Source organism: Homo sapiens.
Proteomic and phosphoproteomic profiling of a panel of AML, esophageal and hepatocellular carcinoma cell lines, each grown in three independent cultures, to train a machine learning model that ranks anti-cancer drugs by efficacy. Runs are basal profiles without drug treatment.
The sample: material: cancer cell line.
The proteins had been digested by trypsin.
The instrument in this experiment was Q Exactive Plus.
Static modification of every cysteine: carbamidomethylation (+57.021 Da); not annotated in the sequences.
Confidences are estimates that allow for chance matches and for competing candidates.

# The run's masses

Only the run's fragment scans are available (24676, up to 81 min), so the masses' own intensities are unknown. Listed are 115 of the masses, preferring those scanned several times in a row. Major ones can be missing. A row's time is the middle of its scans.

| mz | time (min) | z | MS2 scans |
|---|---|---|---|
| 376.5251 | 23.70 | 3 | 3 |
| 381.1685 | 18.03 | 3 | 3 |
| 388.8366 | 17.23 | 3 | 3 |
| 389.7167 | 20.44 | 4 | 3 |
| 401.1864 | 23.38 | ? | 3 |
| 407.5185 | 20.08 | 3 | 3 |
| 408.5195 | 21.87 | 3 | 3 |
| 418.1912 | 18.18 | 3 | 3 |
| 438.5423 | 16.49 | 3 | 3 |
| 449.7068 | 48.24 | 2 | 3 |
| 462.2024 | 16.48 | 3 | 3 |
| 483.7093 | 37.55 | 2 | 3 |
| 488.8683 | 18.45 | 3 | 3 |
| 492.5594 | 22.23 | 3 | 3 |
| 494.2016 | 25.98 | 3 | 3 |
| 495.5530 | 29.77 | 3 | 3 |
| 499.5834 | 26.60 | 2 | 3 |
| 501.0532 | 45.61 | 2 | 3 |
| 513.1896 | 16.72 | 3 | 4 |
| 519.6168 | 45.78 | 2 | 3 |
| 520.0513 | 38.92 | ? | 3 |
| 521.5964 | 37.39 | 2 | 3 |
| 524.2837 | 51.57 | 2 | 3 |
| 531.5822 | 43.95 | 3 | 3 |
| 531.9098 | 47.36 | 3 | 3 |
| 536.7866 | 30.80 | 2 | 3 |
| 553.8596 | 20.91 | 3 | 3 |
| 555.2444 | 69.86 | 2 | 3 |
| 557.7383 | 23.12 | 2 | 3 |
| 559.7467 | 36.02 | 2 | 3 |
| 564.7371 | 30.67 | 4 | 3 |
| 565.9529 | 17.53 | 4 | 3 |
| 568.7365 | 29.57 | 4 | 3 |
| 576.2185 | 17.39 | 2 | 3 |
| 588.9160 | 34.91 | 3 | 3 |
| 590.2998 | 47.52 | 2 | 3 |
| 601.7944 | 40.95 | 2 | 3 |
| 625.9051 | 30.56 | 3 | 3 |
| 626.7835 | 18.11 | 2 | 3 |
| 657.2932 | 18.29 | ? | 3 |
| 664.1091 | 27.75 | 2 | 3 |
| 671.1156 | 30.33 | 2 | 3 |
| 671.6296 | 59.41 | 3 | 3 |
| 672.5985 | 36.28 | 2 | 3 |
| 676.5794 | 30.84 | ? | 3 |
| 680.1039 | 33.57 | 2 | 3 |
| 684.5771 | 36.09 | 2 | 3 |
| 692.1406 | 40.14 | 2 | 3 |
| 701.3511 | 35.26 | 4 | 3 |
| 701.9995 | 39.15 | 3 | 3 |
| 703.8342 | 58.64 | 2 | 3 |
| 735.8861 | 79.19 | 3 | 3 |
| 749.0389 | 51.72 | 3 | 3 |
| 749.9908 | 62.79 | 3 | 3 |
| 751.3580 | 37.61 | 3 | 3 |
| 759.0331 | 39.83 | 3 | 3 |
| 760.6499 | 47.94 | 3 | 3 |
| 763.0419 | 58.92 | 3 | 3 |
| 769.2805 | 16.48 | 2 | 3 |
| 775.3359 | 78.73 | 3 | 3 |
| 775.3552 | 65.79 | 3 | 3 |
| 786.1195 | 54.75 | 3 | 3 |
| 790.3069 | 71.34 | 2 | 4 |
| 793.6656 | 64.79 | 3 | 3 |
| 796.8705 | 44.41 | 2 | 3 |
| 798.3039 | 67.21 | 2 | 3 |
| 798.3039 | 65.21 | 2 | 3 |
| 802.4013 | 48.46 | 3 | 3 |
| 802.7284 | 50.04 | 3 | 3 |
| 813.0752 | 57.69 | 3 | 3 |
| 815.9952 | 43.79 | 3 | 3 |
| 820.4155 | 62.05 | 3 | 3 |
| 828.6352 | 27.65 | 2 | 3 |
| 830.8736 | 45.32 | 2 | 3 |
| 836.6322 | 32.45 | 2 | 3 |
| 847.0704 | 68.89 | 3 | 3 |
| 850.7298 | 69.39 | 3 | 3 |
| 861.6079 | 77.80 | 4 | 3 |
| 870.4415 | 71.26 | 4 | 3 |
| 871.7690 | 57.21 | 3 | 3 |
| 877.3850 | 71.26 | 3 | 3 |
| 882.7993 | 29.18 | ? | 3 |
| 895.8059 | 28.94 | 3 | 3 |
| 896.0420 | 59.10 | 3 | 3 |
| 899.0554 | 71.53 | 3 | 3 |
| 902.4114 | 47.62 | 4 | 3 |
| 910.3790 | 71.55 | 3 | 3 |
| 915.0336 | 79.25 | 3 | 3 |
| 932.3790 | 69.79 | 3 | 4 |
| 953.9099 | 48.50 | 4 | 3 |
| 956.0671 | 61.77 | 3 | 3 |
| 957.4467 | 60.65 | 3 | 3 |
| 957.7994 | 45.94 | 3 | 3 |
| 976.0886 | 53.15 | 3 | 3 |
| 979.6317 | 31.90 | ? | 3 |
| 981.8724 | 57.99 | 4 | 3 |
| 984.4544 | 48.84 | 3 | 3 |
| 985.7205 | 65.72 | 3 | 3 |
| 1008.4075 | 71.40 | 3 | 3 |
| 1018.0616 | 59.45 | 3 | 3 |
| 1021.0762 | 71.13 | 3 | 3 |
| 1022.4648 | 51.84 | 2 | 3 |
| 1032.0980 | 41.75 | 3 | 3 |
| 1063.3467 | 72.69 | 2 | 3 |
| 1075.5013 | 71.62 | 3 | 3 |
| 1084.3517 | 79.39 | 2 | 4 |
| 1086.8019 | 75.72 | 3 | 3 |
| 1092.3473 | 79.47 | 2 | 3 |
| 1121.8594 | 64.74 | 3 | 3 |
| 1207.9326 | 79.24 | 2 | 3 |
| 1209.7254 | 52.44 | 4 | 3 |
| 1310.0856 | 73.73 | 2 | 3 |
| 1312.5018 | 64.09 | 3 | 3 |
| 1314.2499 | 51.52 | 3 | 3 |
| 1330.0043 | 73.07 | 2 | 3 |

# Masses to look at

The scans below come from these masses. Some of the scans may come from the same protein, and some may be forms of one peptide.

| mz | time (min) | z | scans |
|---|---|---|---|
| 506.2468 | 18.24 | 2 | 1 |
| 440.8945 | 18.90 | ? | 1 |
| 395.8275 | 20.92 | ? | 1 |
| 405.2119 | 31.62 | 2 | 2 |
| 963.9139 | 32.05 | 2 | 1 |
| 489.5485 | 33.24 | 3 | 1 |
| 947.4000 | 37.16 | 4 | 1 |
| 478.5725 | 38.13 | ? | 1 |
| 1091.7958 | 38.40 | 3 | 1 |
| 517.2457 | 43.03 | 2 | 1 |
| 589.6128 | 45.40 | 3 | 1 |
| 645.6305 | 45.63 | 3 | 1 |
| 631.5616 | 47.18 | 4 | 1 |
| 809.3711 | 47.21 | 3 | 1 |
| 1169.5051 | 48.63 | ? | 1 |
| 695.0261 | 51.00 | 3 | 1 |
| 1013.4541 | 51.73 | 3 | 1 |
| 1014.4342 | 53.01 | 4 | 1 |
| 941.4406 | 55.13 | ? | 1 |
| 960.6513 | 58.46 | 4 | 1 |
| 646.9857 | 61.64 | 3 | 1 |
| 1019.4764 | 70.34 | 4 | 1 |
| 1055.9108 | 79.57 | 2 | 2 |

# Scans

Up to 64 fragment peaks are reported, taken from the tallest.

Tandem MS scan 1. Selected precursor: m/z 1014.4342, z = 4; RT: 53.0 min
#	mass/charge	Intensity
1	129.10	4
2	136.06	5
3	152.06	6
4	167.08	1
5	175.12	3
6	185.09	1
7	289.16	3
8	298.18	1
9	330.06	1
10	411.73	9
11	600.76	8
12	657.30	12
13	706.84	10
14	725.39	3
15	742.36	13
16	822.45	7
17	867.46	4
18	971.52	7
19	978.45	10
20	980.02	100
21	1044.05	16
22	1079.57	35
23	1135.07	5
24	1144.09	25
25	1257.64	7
Explained peaks: {"175.12": "y1 +R", "289.16": "y2 +N", "725.39": "y6", "822.45": "y7 +P", "411.73": "y7++", "867.46": "y15++", "980.02": "y17++ +PQ", "1044.05": "y18++ +Q", "1079.57": "y19++ +A", "1144.09": "y20++ +E", "1135.07": "y20-H2O++"}
First choice: S(ph)KKS(ph)AS(ph)SES(ph)EAENLEAQPQSTVRPEEIPPIPENR (unlikely) / S(ph)KKS(ph)ASS(ph)ES(ph)EAENLEAQPQSTVRPEEIPPIPENR (unlikely) / S(ph)KKSAS(ph)S(ph)ES(ph)EAENLEAQPQSTVRPEEIPPIPENR (unlikely) / S(ph)KKS(ph)AS(ph)S(ph)ESEAENLEAQPQSTVRPEEIPPIPENR (unlikely)

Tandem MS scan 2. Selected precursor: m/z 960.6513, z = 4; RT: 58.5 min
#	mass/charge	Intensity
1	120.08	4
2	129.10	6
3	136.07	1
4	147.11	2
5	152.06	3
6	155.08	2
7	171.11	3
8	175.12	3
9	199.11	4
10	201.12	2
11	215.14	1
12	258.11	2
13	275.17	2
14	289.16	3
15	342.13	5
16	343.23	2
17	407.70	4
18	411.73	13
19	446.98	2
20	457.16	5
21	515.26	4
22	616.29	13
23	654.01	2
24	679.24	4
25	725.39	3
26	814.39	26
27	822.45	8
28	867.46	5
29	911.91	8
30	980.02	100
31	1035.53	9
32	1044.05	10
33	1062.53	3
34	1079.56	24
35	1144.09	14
Explained peaks: {"175.12": "y1 +R", "289.16": "y2 +N", "515.26": "y4 +PE", "725.39": "y6 +PI", "822.45": "y7 +P", "411.73": "y7++", "867.46": "y15++", "980.02": "y17++ +PQ", "1044.05": "y18++ +Q", "1079.56": "y19++ +A", "1144.09": "y20++ +E", "1035.53": "y18-NH3++", "201.12": "internal-TV"}
First choice: KS(ph)AS(ph)S(ph)ES(ph)EAENLEAQPQSTVRPEEIPPIPENR (likely)

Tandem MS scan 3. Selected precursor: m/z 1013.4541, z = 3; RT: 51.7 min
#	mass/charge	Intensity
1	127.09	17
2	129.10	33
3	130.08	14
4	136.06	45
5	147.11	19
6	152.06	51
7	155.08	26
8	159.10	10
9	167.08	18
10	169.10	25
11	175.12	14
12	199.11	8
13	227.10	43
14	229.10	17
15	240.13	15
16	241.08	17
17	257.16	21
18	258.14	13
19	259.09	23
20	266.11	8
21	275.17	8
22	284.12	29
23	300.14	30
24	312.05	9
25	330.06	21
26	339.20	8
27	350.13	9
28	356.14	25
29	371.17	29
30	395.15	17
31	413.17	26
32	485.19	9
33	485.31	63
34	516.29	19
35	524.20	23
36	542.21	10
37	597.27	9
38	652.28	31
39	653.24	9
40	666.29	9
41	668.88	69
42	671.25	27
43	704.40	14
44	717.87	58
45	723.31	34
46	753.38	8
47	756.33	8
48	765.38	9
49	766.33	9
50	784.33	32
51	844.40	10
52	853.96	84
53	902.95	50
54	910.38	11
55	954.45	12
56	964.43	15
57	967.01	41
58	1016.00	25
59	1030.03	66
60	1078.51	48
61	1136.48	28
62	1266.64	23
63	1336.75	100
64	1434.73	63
Explained peaks: {"147.11": "y1 +K", "275.17": "y2 +Q", "485.31": "y4 +PL", "1266.64": "y11", "1434.73": "y13 +PA", "717.87": "y13++", "902.95": "y17++", "1016.00": "y19++ +PE", "155.08": "b2 +GP", "284.12": "b3 +E", "413.17": "b4 +E", "542.21": "b5 +E", "671.25": "b6 +E", "784.33": "b7 +I", "129.10": "y1-H2O", "130.08": "y1-NH3", "257.16": "y2-H2O", "258.14": "y2-NH3", "1336.75": "y13-H3PO4", "668.88": "y13-H3PO4++", "704.40": "y14-H3PO4++", "853.96": "y17-H3PO4++", "967.01": "y19-H3PO4++", "266.11": "b3-H2O", "395.15": "b4-H2O", "524.20": "b5-H2O", "653.24": "b6-H2O", "766.33": "b7-H2O", "910.38": "b9-H3PO4", "1136.48": "b11-H3PO4", "127.09": "a2", "756.33": "a7", "169.10": "internal-AP", "199.11": "internal-PE-CO", "227.10": "internal-PE", "229.10": "internal-PM", "240.13": "internal-AAP", "241.08": "internal-EE-H2O", "259.09": "internal-EE", "300.14": "internal-PMA", "339.20": "internal-PLQ", "356.14": "internal-PEE", "371.17": "internal-PMAA", "485.19": "internal-PEEE", "597.27": "internal-PEPMAA"}
First choice: GPEEEEIGS(ph)PEPMAAPASASQKLS(ph)PLQK (likely) / GPEEEEIGS(ph)PEPMAAPASAS(ph)QKLSPLQK (unlikely) / GPEEEEIGS(ph)PEPMAAPAS(ph)ASQKLSPLQK (unlikely)

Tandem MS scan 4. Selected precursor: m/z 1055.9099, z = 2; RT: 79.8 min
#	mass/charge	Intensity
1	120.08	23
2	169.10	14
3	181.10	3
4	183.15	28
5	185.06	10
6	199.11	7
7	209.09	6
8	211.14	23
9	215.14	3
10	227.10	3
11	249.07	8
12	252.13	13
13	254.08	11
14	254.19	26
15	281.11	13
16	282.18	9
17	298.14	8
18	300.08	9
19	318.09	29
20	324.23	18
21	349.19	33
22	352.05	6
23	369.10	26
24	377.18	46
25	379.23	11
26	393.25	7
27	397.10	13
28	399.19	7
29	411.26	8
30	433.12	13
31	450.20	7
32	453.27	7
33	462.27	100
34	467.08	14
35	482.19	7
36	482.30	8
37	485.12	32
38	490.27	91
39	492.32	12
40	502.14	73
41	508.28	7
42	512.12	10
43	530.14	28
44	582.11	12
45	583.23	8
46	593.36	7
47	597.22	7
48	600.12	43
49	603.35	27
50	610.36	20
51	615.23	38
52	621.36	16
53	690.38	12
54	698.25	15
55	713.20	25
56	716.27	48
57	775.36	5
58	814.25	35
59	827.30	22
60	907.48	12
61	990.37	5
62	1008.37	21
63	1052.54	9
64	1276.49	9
Explained peaks: {"249.07": "y2 +DD", "227.10": "b2 +EP", "298.14": "b3 +A", "508.28": "b5 +PL", "621.36": "b6 +L", "907.48": "b9 +SAQ", "318.09": "y3-H3PO4", "433.12": "y4-H3PO4", "600.12": "y5-H3PO4", "713.20": "y6-H3PO4", "814.25": "y7-H3PO4", "209.09": "b2-H2O", "377.18": "b4-H2O", "490.27": "b5-H2O", "603.35": "b6-H2O", "690.38": "b7-H2O", "1052.54": "b10-H2O", "199.11": "a2", "593.36": "a6", "282.18": "internal-APL", "324.23": "internal-PLL", "379.23": "internal-PAPL", "411.26": "internal-PLLS", "450.20": "internal-SAQY", "482.30": "internal-PLLSA", "610.36": "internal-PLLSAQ"}
First choice: EPAPLLSAQYETLS(ph)DS(ph)DD (probable) / EPAPLLSAQYET(ph)LSDS(ph)DD (unlikely)

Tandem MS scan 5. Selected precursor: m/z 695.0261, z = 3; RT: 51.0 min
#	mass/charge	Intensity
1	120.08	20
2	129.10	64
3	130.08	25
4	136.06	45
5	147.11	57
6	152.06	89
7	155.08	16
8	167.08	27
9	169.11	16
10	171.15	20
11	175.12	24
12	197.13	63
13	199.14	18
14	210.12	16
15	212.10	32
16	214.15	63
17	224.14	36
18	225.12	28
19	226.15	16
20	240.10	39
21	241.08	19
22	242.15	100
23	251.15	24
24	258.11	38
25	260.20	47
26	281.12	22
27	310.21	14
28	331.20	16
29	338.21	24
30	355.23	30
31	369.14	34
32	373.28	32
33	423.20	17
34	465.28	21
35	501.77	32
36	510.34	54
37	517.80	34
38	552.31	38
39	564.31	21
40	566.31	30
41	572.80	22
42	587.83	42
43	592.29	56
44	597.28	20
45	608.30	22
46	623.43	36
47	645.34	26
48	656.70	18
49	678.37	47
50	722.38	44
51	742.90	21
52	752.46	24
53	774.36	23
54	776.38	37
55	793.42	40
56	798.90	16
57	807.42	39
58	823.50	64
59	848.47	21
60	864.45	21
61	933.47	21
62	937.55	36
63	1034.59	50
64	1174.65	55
Explained peaks: {"147.11": "y1 +K", "260.20": "y2 +L", "373.28": "y3 +I", "510.34": "y4 +H", "752.46": "y6 +EI", "823.50": "y7 +A", "937.55": "y8 +N", "1034.59": "y9 +P", "517.80": "y9++", "242.15": "b2 +QL", "355.23": "b3 +I", "130.08": "y1-NH3", "552.31": "y10-H3PO4++", "592.29": "y10-H2O++", "1174.65": "y11-H3PO4", "587.83": "y11-H3PO4++", "224.14": "b2-H2O", "225.12": "b2-NH3", "338.21": "b3-NH3", "465.28": "b4-H2O", "722.38": "b6-H2O", "793.42": "b7-H2O", "864.45": "b8-H2O", "214.15": "a2", "212.10": "internal-PN", "240.10": "internal-QE-H2O", "251.15": "internal-IH", "258.11": "internal-QE"}
First choice: QLIQEQAAS(ph)PNAEIHILK (confident)

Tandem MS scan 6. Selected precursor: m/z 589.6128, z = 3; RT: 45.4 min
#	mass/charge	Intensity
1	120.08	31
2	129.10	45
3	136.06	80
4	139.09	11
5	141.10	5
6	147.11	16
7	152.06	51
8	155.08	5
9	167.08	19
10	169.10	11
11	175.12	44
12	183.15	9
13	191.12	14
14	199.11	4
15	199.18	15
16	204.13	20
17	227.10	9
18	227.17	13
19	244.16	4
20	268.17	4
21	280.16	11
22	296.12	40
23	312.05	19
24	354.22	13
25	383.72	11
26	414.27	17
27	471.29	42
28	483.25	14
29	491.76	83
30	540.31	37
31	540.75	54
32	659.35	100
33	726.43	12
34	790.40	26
Explained peaks: {"147.11": "y1 +K", "204.13": "y2 +G", "414.27": "y4 +PL", "471.29": "y5 +G", "659.35": "y7 +GM", "790.40": "y8 +M", "129.10": "y1-H2O", "167.08": "b2-H3PO4", "268.17": "internal-GPL"}
First choice: S(ph)PQVKPASTMGMGPLGK selected as M+1 (possible) / SPQ(deam)VKPAS(ph)TMGMGPLGK (unlikely)

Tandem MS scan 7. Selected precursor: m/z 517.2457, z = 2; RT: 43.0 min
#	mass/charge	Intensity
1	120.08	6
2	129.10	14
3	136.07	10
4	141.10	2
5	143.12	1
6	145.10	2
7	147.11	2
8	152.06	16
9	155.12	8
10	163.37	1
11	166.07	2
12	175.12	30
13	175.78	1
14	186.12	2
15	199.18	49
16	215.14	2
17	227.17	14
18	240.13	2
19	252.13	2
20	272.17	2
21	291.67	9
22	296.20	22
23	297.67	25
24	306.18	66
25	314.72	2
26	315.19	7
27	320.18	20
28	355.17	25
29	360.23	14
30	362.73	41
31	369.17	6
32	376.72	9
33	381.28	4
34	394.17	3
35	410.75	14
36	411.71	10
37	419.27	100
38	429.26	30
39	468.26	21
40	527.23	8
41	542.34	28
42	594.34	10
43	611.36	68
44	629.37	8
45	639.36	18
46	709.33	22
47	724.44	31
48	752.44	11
Explained peaks: {"175.12": "y1 +R", "360.23": "y3 +GK", "527.23": "y4 +S(ph)", "227.17": "b2 +LL", "394.17": "b3 +S(ph)", "429.26": "y4-H3PO4", "542.34": "y5-H3PO4", "709.33": "y6-H3PO4", "355.17": "y6-H3PO4++", "411.71": "y7-H3PO4++", "296.20": "b3-H3PO4", "199.18": "a2", "468.26": "precursor-H3PO4++"}
First choice: LLS(ph)IS(ph)GKR (confident)

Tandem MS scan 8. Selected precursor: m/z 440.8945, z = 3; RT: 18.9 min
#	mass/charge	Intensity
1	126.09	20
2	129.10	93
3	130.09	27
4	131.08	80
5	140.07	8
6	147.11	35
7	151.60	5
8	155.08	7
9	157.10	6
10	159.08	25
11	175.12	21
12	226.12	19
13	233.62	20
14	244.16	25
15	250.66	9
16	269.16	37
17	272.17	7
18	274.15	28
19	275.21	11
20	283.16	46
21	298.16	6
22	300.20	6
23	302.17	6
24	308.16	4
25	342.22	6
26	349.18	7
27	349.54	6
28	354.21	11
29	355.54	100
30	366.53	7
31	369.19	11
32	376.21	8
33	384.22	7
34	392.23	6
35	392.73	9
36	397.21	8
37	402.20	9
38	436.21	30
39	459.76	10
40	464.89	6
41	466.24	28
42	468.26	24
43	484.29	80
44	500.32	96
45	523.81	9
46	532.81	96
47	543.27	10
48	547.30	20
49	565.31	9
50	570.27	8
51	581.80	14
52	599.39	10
Explained peaks: {"147.11": "y1 +K", "275.21": "y2 +K", "500.32": "y4 +PQ", "250.66": "y4++", "599.39": "y5 +V", "300.20": "y5++", "581.80": "y11++", "159.08": "b2 +SA", "129.10": "y1-H2O", "130.09": "y1-NH3", "484.29": "y10-H3PO4++", "532.81": "y11-H3PO4++", "131.08": "a2", "155.08": "internal-PG", "354.21": "internal-PQK"}
First choice: SAPGGGS(ph)KVPQKK (confident)

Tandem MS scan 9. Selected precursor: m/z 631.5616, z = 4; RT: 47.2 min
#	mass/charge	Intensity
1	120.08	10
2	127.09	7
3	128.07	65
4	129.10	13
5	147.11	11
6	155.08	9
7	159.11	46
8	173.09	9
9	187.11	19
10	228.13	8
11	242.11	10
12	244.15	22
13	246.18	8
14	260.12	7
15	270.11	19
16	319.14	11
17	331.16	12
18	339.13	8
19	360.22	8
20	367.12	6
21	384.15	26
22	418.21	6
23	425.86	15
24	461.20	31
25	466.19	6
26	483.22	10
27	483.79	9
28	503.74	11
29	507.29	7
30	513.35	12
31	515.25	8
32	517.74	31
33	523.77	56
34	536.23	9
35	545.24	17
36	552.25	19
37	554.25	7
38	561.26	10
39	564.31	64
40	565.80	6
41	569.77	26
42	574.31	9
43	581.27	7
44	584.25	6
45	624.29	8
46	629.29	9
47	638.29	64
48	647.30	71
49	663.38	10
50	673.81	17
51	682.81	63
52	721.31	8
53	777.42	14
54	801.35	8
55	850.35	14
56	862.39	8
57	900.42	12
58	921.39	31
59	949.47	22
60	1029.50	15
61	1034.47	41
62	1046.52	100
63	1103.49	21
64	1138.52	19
Explained peaks: nothing assigned
First choice: no reliable match

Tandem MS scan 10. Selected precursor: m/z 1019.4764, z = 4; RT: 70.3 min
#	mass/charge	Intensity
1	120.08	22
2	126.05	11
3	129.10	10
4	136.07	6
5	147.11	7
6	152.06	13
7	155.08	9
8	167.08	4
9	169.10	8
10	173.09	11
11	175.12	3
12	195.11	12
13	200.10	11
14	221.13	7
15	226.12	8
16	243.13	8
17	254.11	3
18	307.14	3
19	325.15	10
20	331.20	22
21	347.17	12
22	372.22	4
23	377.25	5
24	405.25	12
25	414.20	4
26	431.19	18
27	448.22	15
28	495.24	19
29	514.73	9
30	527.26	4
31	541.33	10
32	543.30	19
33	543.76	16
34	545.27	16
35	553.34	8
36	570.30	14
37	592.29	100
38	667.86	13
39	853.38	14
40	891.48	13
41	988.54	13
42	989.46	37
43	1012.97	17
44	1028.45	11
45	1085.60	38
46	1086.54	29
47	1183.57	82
Explained peaks: {"147.11": "y1 +K", "331.20": "y3 +PS", "541.33": "y5 +PL", "989.46": "y9", "495.24": "y9++", "543.76": "y10++ +P", "1183.57": "y11 +P", "592.29": "y11++", "200.10": "b2 +QA", "347.17": "b3 +F", "448.22": "b4 +T", "545.27": "b5 +P", "129.10": "y1-H2O", "891.48": "y9-H3PO4", "988.54": "y10-H3PO4", "1085.60": "y11-H3PO4", "543.30": "y11-H3PO4++", "431.19": "b4-NH3", "527.26": "b5-H2O", "1012.97": "b18-H3PO4++", "155.08": "internal-AT-H2O", "169.10": "internal-PA", "173.09": "internal-AT", "195.11": "internal-PP", "120.08": "immonium F"}
First choice: QAFTPSSTMMEVFLQEKS(ph)PAVATSTAAPPPPSS(ph)PLPSK (unlikely) / QAFTPSS(ph)TMMEVFLQEKSPAVATSTAAPPPPSS(ph)PLPSK (unlikely) / QAFTPS(ph)STMMEVFLQEKSPAVATSTAAPPPPSS(ph)PLPSK (unlikely) / QAFTPSST(ph)MMEVFLQEKSPAVATSTAAPPPPSS(ph)PLPSK (unlikely)

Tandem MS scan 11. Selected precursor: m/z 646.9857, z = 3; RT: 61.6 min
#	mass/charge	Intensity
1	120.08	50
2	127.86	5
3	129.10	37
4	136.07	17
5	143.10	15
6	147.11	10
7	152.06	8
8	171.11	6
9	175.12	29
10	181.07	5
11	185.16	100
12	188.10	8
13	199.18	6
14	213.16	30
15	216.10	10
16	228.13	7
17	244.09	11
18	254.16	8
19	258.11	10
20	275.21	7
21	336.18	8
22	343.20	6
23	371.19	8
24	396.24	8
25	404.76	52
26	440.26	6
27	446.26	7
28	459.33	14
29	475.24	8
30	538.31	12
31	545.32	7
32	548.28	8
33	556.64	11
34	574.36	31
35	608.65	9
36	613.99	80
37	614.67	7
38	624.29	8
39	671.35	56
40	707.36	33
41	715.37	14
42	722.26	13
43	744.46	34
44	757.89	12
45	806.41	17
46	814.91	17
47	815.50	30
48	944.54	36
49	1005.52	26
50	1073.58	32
Explained peaks: {"147.11": "y1 +K", "275.21": "y2 +K", "459.33": "y4 +AL", "574.36": "y5 +D", "744.46": "y7 +VA", "815.50": "y8 +A", "944.54": "y9 +E", "1073.58": "y10 +E", "213.16": "b2 +VL", "129.10": "y1-H2O", "707.36": "y14-H3PO4++", "757.89": "y15-H3PO4++", "814.91": "y16-H3PO4++", "185.16": "a2", "258.11": "internal-ADA", "371.19": "internal-EAVA"}
First choice: VLNTGS(ph)DVEEAVADALKK (probable) / VLNT(ph)GSDVEEAVADALKK (unlikely)

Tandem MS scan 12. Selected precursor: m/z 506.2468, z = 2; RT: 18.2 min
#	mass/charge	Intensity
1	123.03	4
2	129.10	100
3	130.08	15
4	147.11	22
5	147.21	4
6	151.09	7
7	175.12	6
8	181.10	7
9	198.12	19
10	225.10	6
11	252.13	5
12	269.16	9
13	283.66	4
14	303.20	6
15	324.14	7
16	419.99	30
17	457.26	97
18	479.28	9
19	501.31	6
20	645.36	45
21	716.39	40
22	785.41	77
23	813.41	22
Explained peaks: {"147.11": "y1 +K", "303.20": "y3 +GV", "645.36": "y7", "716.39": "y8 +A", "129.10": "y1-H2O", "785.41": "y9-H3PO4", "198.12": "b2-H3PO4", "269.16": "b3-H3PO4", "457.26": "precursor-H3PO4++"}
First choice: KS(ph)APSTGGVK (confident)

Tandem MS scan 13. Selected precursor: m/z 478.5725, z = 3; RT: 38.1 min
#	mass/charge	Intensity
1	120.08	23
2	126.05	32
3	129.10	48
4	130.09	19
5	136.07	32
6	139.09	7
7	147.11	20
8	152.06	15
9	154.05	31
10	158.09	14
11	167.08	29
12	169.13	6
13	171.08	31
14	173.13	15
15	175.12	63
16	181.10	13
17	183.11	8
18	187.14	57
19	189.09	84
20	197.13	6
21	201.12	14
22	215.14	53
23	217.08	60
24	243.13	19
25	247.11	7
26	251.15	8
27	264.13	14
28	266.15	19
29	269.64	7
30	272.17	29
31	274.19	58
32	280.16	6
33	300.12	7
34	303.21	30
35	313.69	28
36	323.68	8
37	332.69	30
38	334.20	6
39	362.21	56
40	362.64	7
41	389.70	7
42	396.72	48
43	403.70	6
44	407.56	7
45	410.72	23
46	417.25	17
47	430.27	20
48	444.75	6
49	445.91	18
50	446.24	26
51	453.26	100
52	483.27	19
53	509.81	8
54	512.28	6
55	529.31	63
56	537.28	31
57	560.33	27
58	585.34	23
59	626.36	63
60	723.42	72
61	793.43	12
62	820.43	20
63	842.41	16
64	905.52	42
Explained peaks: {"175.12": "y1 +R", "303.21": "y2 +K", "529.31": "y4 +PE", "626.36": "y5 +P", "313.69": "y5++", "723.42": "y6 +P", "362.21": "y6++", "217.08": "b2 +SE", "158.09": "y1-NH3", "512.28": "y4-NH3", "396.72": "y7-H3PO4++", "905.52": "y8-H3PO4", "453.26": "y8-H3PO4++", "509.81": "y9-H3PO4++", "560.33": "y10-H3PO4++", "300.12": "b3-H2O", "189.09": "a2", "445.91": "precursor-H3PO4+++", "187.14": "internal-TI-CO", "197.13": "internal-TI-H2O", "215.14": "internal-TI", "446.24": "precursor-H3PO4+++ M+1"}
First choice: SETILS(ph)PPPEKR (confident)

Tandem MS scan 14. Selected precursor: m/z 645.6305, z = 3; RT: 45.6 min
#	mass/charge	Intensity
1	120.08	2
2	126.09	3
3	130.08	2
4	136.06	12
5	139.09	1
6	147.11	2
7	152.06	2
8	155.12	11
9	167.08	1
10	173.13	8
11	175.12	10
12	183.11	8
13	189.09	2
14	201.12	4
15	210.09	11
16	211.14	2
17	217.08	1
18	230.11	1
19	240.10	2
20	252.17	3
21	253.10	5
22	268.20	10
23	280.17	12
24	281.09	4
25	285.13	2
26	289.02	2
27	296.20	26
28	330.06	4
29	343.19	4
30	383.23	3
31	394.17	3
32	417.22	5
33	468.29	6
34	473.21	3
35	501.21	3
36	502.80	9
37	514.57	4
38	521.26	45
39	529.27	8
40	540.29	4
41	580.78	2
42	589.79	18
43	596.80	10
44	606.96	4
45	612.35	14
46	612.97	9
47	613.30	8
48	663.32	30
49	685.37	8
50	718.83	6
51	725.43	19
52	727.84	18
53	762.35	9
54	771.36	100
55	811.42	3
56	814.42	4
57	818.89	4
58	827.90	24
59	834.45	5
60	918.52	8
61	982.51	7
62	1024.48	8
Explained peaks: {"175.12": "y1 +R", "529.27": "y4 +PQE", "685.37": "y5 +R", "343.19": "y5++", "521.26": "y9++", "589.79": "y10++ +H", "663.32": "y11++ +F", "727.84": "y12++ +E", "771.36": "y13++ +S", "514.57": "y13+++", "827.90": "y14++ +L", "281.09": "b2 +S(ph)L", "394.17": "b3 +L", "1024.48": "y9-NH3", "580.78": "y10-H2O++", "718.83": "y12-H2O++", "762.35": "y13-H2O++", "818.89": "y14-H2O++", "183.11": "b2-H3PO4", "296.20": "b3-H3PO4", "383.23": "b4-H3PO4", "253.10": "a2", "612.97": "precursor-H3PO4+++", "173.13": "internal-LS-CO", "189.09": "internal-SE-CO", "201.12": "internal-LS", "217.08": "internal-SE", "285.13": "internal-FH", "501.21": "internal-SEFH", "120.08": "immonium F"}
First choice: S(ph)LLSEFHPGSDRPQER (confident)

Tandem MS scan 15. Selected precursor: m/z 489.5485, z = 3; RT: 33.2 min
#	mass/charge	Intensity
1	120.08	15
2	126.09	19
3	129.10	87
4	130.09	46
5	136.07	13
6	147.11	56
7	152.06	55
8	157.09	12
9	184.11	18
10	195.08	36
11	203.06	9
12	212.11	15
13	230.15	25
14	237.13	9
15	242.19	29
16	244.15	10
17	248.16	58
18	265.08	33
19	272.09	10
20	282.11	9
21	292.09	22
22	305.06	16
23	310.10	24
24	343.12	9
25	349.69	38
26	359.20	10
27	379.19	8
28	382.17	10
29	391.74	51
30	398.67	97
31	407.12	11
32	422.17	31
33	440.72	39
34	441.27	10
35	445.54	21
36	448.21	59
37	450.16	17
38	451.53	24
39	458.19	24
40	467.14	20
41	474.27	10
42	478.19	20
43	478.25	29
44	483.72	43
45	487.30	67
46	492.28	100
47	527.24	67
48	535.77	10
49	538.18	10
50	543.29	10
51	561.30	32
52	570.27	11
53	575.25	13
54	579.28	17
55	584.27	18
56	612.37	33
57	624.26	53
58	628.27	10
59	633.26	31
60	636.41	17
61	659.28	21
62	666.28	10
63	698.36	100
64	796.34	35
Explained peaks: {"147.11": "y1 +K", "248.16": "y2 +T", "492.28": "y4 +PF", "659.28": "y5 +S(ph)", "796.34": "y6 +H", "398.67": "y6++", "448.21": "y7++ +V", "483.72": "y8++ +A", "527.24": "y9++ +S", "628.27": "y11++ +SD", "451.53": "y12+++ +P", "129.10": "y1-H2O", "130.09": "y1-NH3", "230.15": "y2-H2O", "474.27": "y4-H2O", "561.30": "y5-H3PO4", "698.36": "y6-H3PO4", "349.69": "y6-H3PO4++", "478.25": "y9-H3PO4++", "535.77": "y10-H3PO4++", "579.28": "y11-H3PO4++", "195.08": "b2-NH3", "282.11": "b3-NH3", "184.11": "a2", "203.06": "internal-SD", "237.13": "internal-VH", "305.06": "internal-HS(ph)", "458.19": "internal-PSDSA", "120.08": "immonium F"}
First choice: NPSDSAVHS(ph)PFTK (confident)

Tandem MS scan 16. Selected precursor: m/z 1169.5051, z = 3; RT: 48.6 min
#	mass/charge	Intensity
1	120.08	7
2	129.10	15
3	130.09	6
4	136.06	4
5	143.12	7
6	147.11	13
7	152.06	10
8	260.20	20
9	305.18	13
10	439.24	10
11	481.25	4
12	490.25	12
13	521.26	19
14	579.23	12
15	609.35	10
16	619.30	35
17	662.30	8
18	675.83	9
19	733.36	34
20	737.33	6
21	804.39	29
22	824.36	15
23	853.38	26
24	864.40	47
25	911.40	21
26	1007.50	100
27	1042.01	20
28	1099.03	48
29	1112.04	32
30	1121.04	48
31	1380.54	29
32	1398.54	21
Explained peaks: {"147.11": "y1 +K", "305.18": "y3 +GT", "521.26": "y5 +SE", "737.33": "y7 +SE", "824.36": "y8 +S", "911.40": "y9 +S", "609.35": "b6", "129.10": "y1-H2O", "130.09": "y1-NH3", "1398.54": "y14-H3PO4", "143.12": "a2", "120.08": "immonium F"}
First choice: VAPGQRPAQGATGTDLDFDLSS(ph)DSESSSESEGTK (unlikely) / VAPGQRPAQGATGTDLDFDLSSDS(ph)ESSSESEGTK (unlikely) / VAPGQRPAQGATGTDLDFDLS(ph)SDSESSSESEGTK (unlikely)

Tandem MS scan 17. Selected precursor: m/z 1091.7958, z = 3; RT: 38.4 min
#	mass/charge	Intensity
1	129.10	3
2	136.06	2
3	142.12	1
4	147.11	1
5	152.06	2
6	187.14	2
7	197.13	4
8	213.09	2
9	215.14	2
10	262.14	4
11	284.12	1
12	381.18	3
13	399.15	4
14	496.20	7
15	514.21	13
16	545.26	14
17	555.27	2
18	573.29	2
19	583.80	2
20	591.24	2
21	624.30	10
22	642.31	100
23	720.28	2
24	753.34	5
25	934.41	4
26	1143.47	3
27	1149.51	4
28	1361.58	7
Explained peaks: {"147.11": "y1 +K", "262.14": "y2 +D", "545.26": "y5 +PGE", "642.31": "y6 +P", "934.41": "y8 +YE", "1149.51": "y10 +TN", "1361.58": "y12 +PD", "215.14": "b2 +IT", "129.10": "y1-H2O", "624.30": "y6-H2O", "753.34": "y7-H2O", "197.13": "b2-H2O", "555.27": "b6-H2O", "583.80": "b12-H2O++", "187.14": "a2", "213.09": "internal-PD", "284.12": "internal-PGE", "381.18": "internal-EPPG", "399.15": "internal-PGED", "496.20": "internal-PPGED", "591.24": "internal-PDTNY", "720.28": "internal-PDTNYE"}
First choice: ITETGAVKPTGECSGEQS(ph)PDTNYEPPGEDK (possible) / ITETGAVKPT(ph)GECSGEQSPDTNYEPPGEDK (unlikely) / ITET(ph)GAVKPTGECSGEQSPDTNYEPPGEDK (unlikely) / ITETGAVKPTGECS(ph)GEQSPDTNYEPPGEDK (unlikely)

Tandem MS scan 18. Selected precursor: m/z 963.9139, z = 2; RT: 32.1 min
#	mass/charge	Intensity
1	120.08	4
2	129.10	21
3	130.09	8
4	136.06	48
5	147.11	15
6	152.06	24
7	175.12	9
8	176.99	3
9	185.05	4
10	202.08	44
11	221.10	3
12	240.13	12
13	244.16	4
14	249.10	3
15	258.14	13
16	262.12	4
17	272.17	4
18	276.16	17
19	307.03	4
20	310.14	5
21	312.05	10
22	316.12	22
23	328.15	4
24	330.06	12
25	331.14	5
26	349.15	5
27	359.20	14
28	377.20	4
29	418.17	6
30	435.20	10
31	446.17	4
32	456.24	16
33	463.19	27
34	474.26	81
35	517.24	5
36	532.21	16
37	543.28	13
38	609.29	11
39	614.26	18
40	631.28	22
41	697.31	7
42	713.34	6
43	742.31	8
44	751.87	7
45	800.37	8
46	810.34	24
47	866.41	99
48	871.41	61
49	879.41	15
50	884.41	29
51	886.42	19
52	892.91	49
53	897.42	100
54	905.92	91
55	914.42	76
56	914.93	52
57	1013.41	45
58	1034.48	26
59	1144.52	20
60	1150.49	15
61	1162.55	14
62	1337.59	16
Explained peaks: {"147.11": "y1 +K", "276.16": "y2 +E", "377.20": "y3 +T", "474.26": "y4 +P", "742.31": "y6 +TS(ph)", "1013.41": "y9 +PSS", "1150.49": "y10 +H", "202.08": "b2 +NS", "316.12": "b3 +N", "463.19": "b4 +F", "914.42": "b8", "129.10": "y1-H2O", "130.09": "y1-NH3", "258.14": "y2-H2O", "456.24": "y4-H2O", "543.28": "y5-H3PO4", "185.05": "b2-NH3", "446.17": "b4-NH3", "532.21": "b5-H2O", "631.28": "b6-H2O", "435.20": "a4", "914.93": "precursor-H3PO4++", "310.14": "internal-PTE-H2O", "328.15": "internal-PTE", "331.14": "internal-SNF-H2O", "349.15": "internal-SNF", "120.08": "immonium F"}
First choice: NSNFSVQHPSSTS(ph)PTEK (probable)

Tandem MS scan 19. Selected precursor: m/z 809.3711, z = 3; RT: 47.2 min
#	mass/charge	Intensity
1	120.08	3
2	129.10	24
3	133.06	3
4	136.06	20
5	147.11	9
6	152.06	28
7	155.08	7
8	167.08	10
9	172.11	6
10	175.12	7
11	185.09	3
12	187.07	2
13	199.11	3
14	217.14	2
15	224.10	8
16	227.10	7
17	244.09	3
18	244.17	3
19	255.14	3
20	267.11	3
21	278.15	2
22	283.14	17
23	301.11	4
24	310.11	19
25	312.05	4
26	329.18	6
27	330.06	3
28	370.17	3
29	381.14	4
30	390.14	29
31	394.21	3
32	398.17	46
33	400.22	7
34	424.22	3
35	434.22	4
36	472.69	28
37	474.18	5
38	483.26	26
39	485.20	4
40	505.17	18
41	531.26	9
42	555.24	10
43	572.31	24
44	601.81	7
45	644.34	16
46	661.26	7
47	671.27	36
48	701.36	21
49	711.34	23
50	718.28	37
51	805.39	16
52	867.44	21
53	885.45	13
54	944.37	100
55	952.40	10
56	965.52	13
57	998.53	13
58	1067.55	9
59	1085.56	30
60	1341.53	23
Explained peaks: {"147.11": "y1 +K", "390.14": "y2 +Y(ph)", "505.17": "y3 +D", "661.26": "y5 +GV", "718.28": "y6 +G", "944.37": "y8 +PE", "472.69": "y8++", "1341.53": "y12", "671.27": "y12++", "329.18": "b3 +KAE", "400.22": "b4 +A", "531.26": "b5 +M", "644.34": "b6 +L", "701.36": "b7 +G", "885.45": "b9 +PS", "998.53": "b10 +L", "1085.56": "b11 +S", "129.10": "y1-H2O", "867.44": "b9-H2O", "434.22": "b9-H2O++", "1067.55": "b11-H2O", "155.08": "internal-GP", "167.08": "internal-PS-H2O", "185.09": "internal-PS", "187.07": "internal-EG", "199.11": "internal-PE-CO", "227.10": "internal-PE", "244.09": "internal-QD", "283.14": "internal-PGQ", "370.17": "internal-SPGQ", "398.17": "internal-PGQD", "555.24": "internal-PEGGVD"}
First choice: KAEAMLGPSLSPGQDPEGGVDY(ph)K (confident)

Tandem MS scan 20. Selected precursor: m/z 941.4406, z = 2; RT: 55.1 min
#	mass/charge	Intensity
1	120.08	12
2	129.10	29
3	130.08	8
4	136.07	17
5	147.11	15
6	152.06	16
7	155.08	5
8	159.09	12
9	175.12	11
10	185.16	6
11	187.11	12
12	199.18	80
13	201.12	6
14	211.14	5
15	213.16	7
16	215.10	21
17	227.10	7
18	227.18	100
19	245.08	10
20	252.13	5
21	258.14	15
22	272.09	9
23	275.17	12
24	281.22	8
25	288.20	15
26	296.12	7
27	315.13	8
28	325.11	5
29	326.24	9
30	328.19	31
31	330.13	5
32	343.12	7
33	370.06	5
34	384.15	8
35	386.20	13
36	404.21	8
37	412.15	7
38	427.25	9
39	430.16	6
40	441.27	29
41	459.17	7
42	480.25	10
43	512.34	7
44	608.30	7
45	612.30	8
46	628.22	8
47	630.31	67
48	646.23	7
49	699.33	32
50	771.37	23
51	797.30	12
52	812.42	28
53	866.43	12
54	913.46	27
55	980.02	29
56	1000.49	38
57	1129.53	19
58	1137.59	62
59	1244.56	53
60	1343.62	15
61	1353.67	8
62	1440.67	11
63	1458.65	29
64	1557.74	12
Explained peaks: {"147.11": "y1 +K", "275.17": "y2 +Q", "404.21": "y3 +E", "630.31": "y5 +PE", "227.18": "b2 +LL", "326.24": "b3 +V", "441.27": "b4 +D", "129.10": "y1-H2O", "258.14": "y2-NH3", "386.20": "y3-H2O", "612.30": "y5-H2O", "699.33": "y6-H3PO4", "812.42": "y7-H3PO4", "913.46": "y8-H3PO4", "1000.49": "y9-H3PO4", "1129.53": "y10-H3PO4", "1244.56": "y11-H3PO4", "1343.62": "y12-H3PO4", "1458.65": "y13-H3PO4", "1557.74": "y14-H3PO4", "199.18": "a2", "185.16": "internal-LV-CO", "187.11": "internal-VD-CO", "213.16": "internal-LV", "215.10": "internal-VD", "227.10": "internal-PE", "245.08": "internal-DE", "328.19": "internal-LVD", "330.13": "internal-DVD", "427.25": "internal-LVDV", "459.17": "internal-DVDE"}
First choice: LLVDVDESTLS(ph)PEEQK (confident)

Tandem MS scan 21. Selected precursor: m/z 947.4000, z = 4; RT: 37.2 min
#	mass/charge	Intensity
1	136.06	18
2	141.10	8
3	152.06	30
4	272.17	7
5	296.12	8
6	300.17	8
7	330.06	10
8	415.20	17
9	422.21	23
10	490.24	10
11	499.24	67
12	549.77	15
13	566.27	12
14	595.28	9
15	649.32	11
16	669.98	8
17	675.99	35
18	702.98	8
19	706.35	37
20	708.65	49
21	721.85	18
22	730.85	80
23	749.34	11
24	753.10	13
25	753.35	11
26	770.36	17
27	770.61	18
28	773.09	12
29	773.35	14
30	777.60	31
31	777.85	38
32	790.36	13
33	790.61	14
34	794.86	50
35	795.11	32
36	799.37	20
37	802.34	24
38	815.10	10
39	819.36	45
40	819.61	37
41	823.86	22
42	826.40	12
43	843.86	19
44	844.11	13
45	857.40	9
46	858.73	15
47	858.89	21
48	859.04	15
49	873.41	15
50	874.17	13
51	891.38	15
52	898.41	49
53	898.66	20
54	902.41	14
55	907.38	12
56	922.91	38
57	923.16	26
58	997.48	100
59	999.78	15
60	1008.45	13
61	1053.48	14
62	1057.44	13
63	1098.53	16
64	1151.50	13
Explained peaks: {"649.32": "y7", "706.35": "y8 +G", "422.21": "y9++ +H", "997.48": "y11 +PG", "499.24": "y11++", "1098.53": "y12 +T", "549.77": "y12++", "730.85": "y16++", "907.38": "y19++ +GDT(ph)", "708.65": "y22+++ +PGR", "891.38": "y28+++", "843.86": "y34++++", "300.17": "b2 +IW", "415.20": "b3 +D", "490.24": "y11-H2O++", "721.85": "y16-H2O++", "595.28": "b5-H2O", "272.17": "a2", "922.91": "precursor-H3PO4++++", "844.11": "y34++++ M+1", "923.16": "precursor-H3PO4++++ M+1"}
First choice: IWDPTPSHT(ph)PAGAAT(ph)PGRGDT(ph)PGHATPGHGGATSSAR (unlikely) / IWDPT(ph)PSHT(ph)PAGAATPGRGDT(ph)PGHATPGHGGATSSAR (unlikely) / IWDPT(ph)PSHTPAGAAT(ph)PGRGDT(ph)PGHATPGHGGATSSAR (unlikely) / IWDPT(ph)PS(ph)HTPAGAATPGRGDT(ph)PGHATPGHGGATSSAR (unlikely)

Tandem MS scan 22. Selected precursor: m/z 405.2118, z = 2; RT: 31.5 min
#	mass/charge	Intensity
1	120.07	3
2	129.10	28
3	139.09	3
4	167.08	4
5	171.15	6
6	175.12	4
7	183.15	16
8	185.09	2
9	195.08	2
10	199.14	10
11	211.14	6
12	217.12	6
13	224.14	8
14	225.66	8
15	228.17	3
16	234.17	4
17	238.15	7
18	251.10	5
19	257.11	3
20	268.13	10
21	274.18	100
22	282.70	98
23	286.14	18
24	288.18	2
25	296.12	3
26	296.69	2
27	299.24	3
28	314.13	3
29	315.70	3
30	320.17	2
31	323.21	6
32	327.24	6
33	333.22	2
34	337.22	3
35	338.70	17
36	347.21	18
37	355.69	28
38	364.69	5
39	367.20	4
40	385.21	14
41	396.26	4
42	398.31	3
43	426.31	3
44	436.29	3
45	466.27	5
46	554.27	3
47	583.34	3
Explained peaks: {"217.12": "y2 +PT", "228.17": "b2 +KV", "327.24": "b3 +V", "426.31": "b4 +V", "286.14": "y3-H3PO4", "385.21": "y4-H3PO4", "583.34": "y6-H3PO4", "211.14": "b2-NH3", "296.69": "b6-H3PO4++", "299.24": "a3", "398.31": "a4"}
First choice: KVVVS(ph)PT (probable)

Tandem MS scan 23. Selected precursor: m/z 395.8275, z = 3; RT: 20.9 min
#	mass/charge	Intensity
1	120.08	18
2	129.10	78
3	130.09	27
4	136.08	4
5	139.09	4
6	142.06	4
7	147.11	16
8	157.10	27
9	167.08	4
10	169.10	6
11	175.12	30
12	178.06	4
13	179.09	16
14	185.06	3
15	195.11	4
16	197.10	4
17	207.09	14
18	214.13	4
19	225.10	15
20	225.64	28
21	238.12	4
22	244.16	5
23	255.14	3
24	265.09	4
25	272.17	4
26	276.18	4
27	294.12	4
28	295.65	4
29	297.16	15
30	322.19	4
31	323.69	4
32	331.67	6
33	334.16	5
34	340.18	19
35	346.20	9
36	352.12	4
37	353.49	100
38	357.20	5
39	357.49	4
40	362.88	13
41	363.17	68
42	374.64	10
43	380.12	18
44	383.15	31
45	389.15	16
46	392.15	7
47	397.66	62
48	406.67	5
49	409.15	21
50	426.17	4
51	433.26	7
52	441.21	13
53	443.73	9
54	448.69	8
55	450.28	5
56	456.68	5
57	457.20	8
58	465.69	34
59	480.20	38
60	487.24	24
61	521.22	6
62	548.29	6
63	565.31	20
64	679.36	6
Explained peaks: {"147.11": "y1 +K", "450.28": "y3 +RF", "225.64": "y3++", "565.31": "y4 +D", "679.36": "y5 +N", "340.18": "y5++", "441.21": "y7++ +SD", "129.10": "y1-H2O", "130.09": "y1-NH3", "433.26": "y3-NH3", "548.29": "y4-NH3", "331.67": "y5-NH3++", "207.09": "b2-H3PO4", "294.12": "b3-H3PO4", "409.15": "b4-H3PO4", "397.66": "b7-H3PO4++", "363.17": "precursor-H3PO4+++", "120.08": "immonium F"}
First choice: S(ph)HSDNDRFK (possible) / SHS(ph)DNDRFK (possible)

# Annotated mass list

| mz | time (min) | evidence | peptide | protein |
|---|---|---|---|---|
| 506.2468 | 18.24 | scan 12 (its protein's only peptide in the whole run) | KS(ph)APSTGGVK | H3-3A (rests on one peptide) |
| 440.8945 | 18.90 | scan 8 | SAPGGGS(ph)KVPQKK | NPM1 |
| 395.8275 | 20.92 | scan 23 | S(ph)HSDNDRFK (site uncertain) | SRSF10 |
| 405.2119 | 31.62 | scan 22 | KVVVS(ph)PT | NCL |
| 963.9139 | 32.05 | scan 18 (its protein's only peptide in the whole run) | NSNFSVQHPSSTS(ph)PTEK | ERCC6 (rests on one peptide) |
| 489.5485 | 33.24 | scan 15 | NPSDSAVHS(ph)PFTK | UBAP2L |
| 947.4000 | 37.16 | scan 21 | IWDPTPSHT(ph)PAGAAT(ph)PGRGDT(ph)PGHATPGHGGATSSAR (only a guess) | SF3B1, if the peptide is right |
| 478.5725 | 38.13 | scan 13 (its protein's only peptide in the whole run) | SETILS(ph)PPPEKR | MACROH2A2 (rests on one peptide) |
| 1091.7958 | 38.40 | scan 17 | ITETGAVKPTGECSGEQS(ph)PDTNYEPPGEDK (site uncertain) | CENPF |
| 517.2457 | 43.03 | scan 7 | LLS(ph)IS(ph)GKR | NPM1 |
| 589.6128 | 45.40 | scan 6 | S(ph)PQVKPASTMGMGPLGK selected as M+1 (modification uncertain) | TCOF1 |
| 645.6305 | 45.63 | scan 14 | S(ph)LLSEFHPGSDRPQER | NCOR1 |
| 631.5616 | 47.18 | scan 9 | no label | - |
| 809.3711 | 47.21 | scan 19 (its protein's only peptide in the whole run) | KAEAMLGPSLSPGQDPEGGVDY(ph)K | CSF1R (rests on one peptide) |
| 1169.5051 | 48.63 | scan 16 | VAPGQRPAQGATGTDLDFDLSS(ph)DSESSSESEGTK (only a guess) | CTDP1, if the peptide is right |
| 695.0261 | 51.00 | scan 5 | QLIQEQAAS(ph)PNAEIHILK | KIF22 |
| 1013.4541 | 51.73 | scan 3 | GPEEEEIGS(ph)PEPMAAPASASQKLS(ph)PLQK (site uncertain) | KIF22 |
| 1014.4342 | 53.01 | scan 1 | S(ph)KKS(ph)AS(ph)SES(ph)EAENLEAQPQSTVRPEEIPPIPENR (only a guess) | PPIG, if the peptide is right |
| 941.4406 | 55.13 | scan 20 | LLVDVDESTLS(ph)PEEQK | SF3B1 |
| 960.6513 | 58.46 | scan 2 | KS(ph)AS(ph)S(ph)ES(ph)EAENLEAQPQSTVRPEEIPPIPENR (uncertain) | PPIG, if the peptide is right |
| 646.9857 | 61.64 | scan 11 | VLNTGS(ph)DVEEAVADALKK (site uncertain) | CLASP2 |
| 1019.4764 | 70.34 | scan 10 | QAFTPSSTMMEVFLQEKS(ph)PAVATSTAAPPPPSS(ph)PLPSK (only a guess) | UBAP2L, if the peptide is right |
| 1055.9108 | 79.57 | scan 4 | EPAPLLSAQYETLS(ph)DS(ph)DD (site uncertain) | NCOR1 |

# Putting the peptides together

- Scans 3 and 5: 2 peptides of Kinesin-like protein KIF22 (KIF22, Q14807). These scans cover residues 404-431 and 535-552 of its 665 residues.
- Scans 4 and 14: 2 peptides of Nuclear receptor corepressor 1 (NCOR1, O75376). These scans cover residues 70-85 and 2423-2440 of its 2440 residues.
- Scans 7 and 8: 2 peptides of Nucleophosmin (NPM1, P06748). These scans cover residues 135-155 of its 294 residues.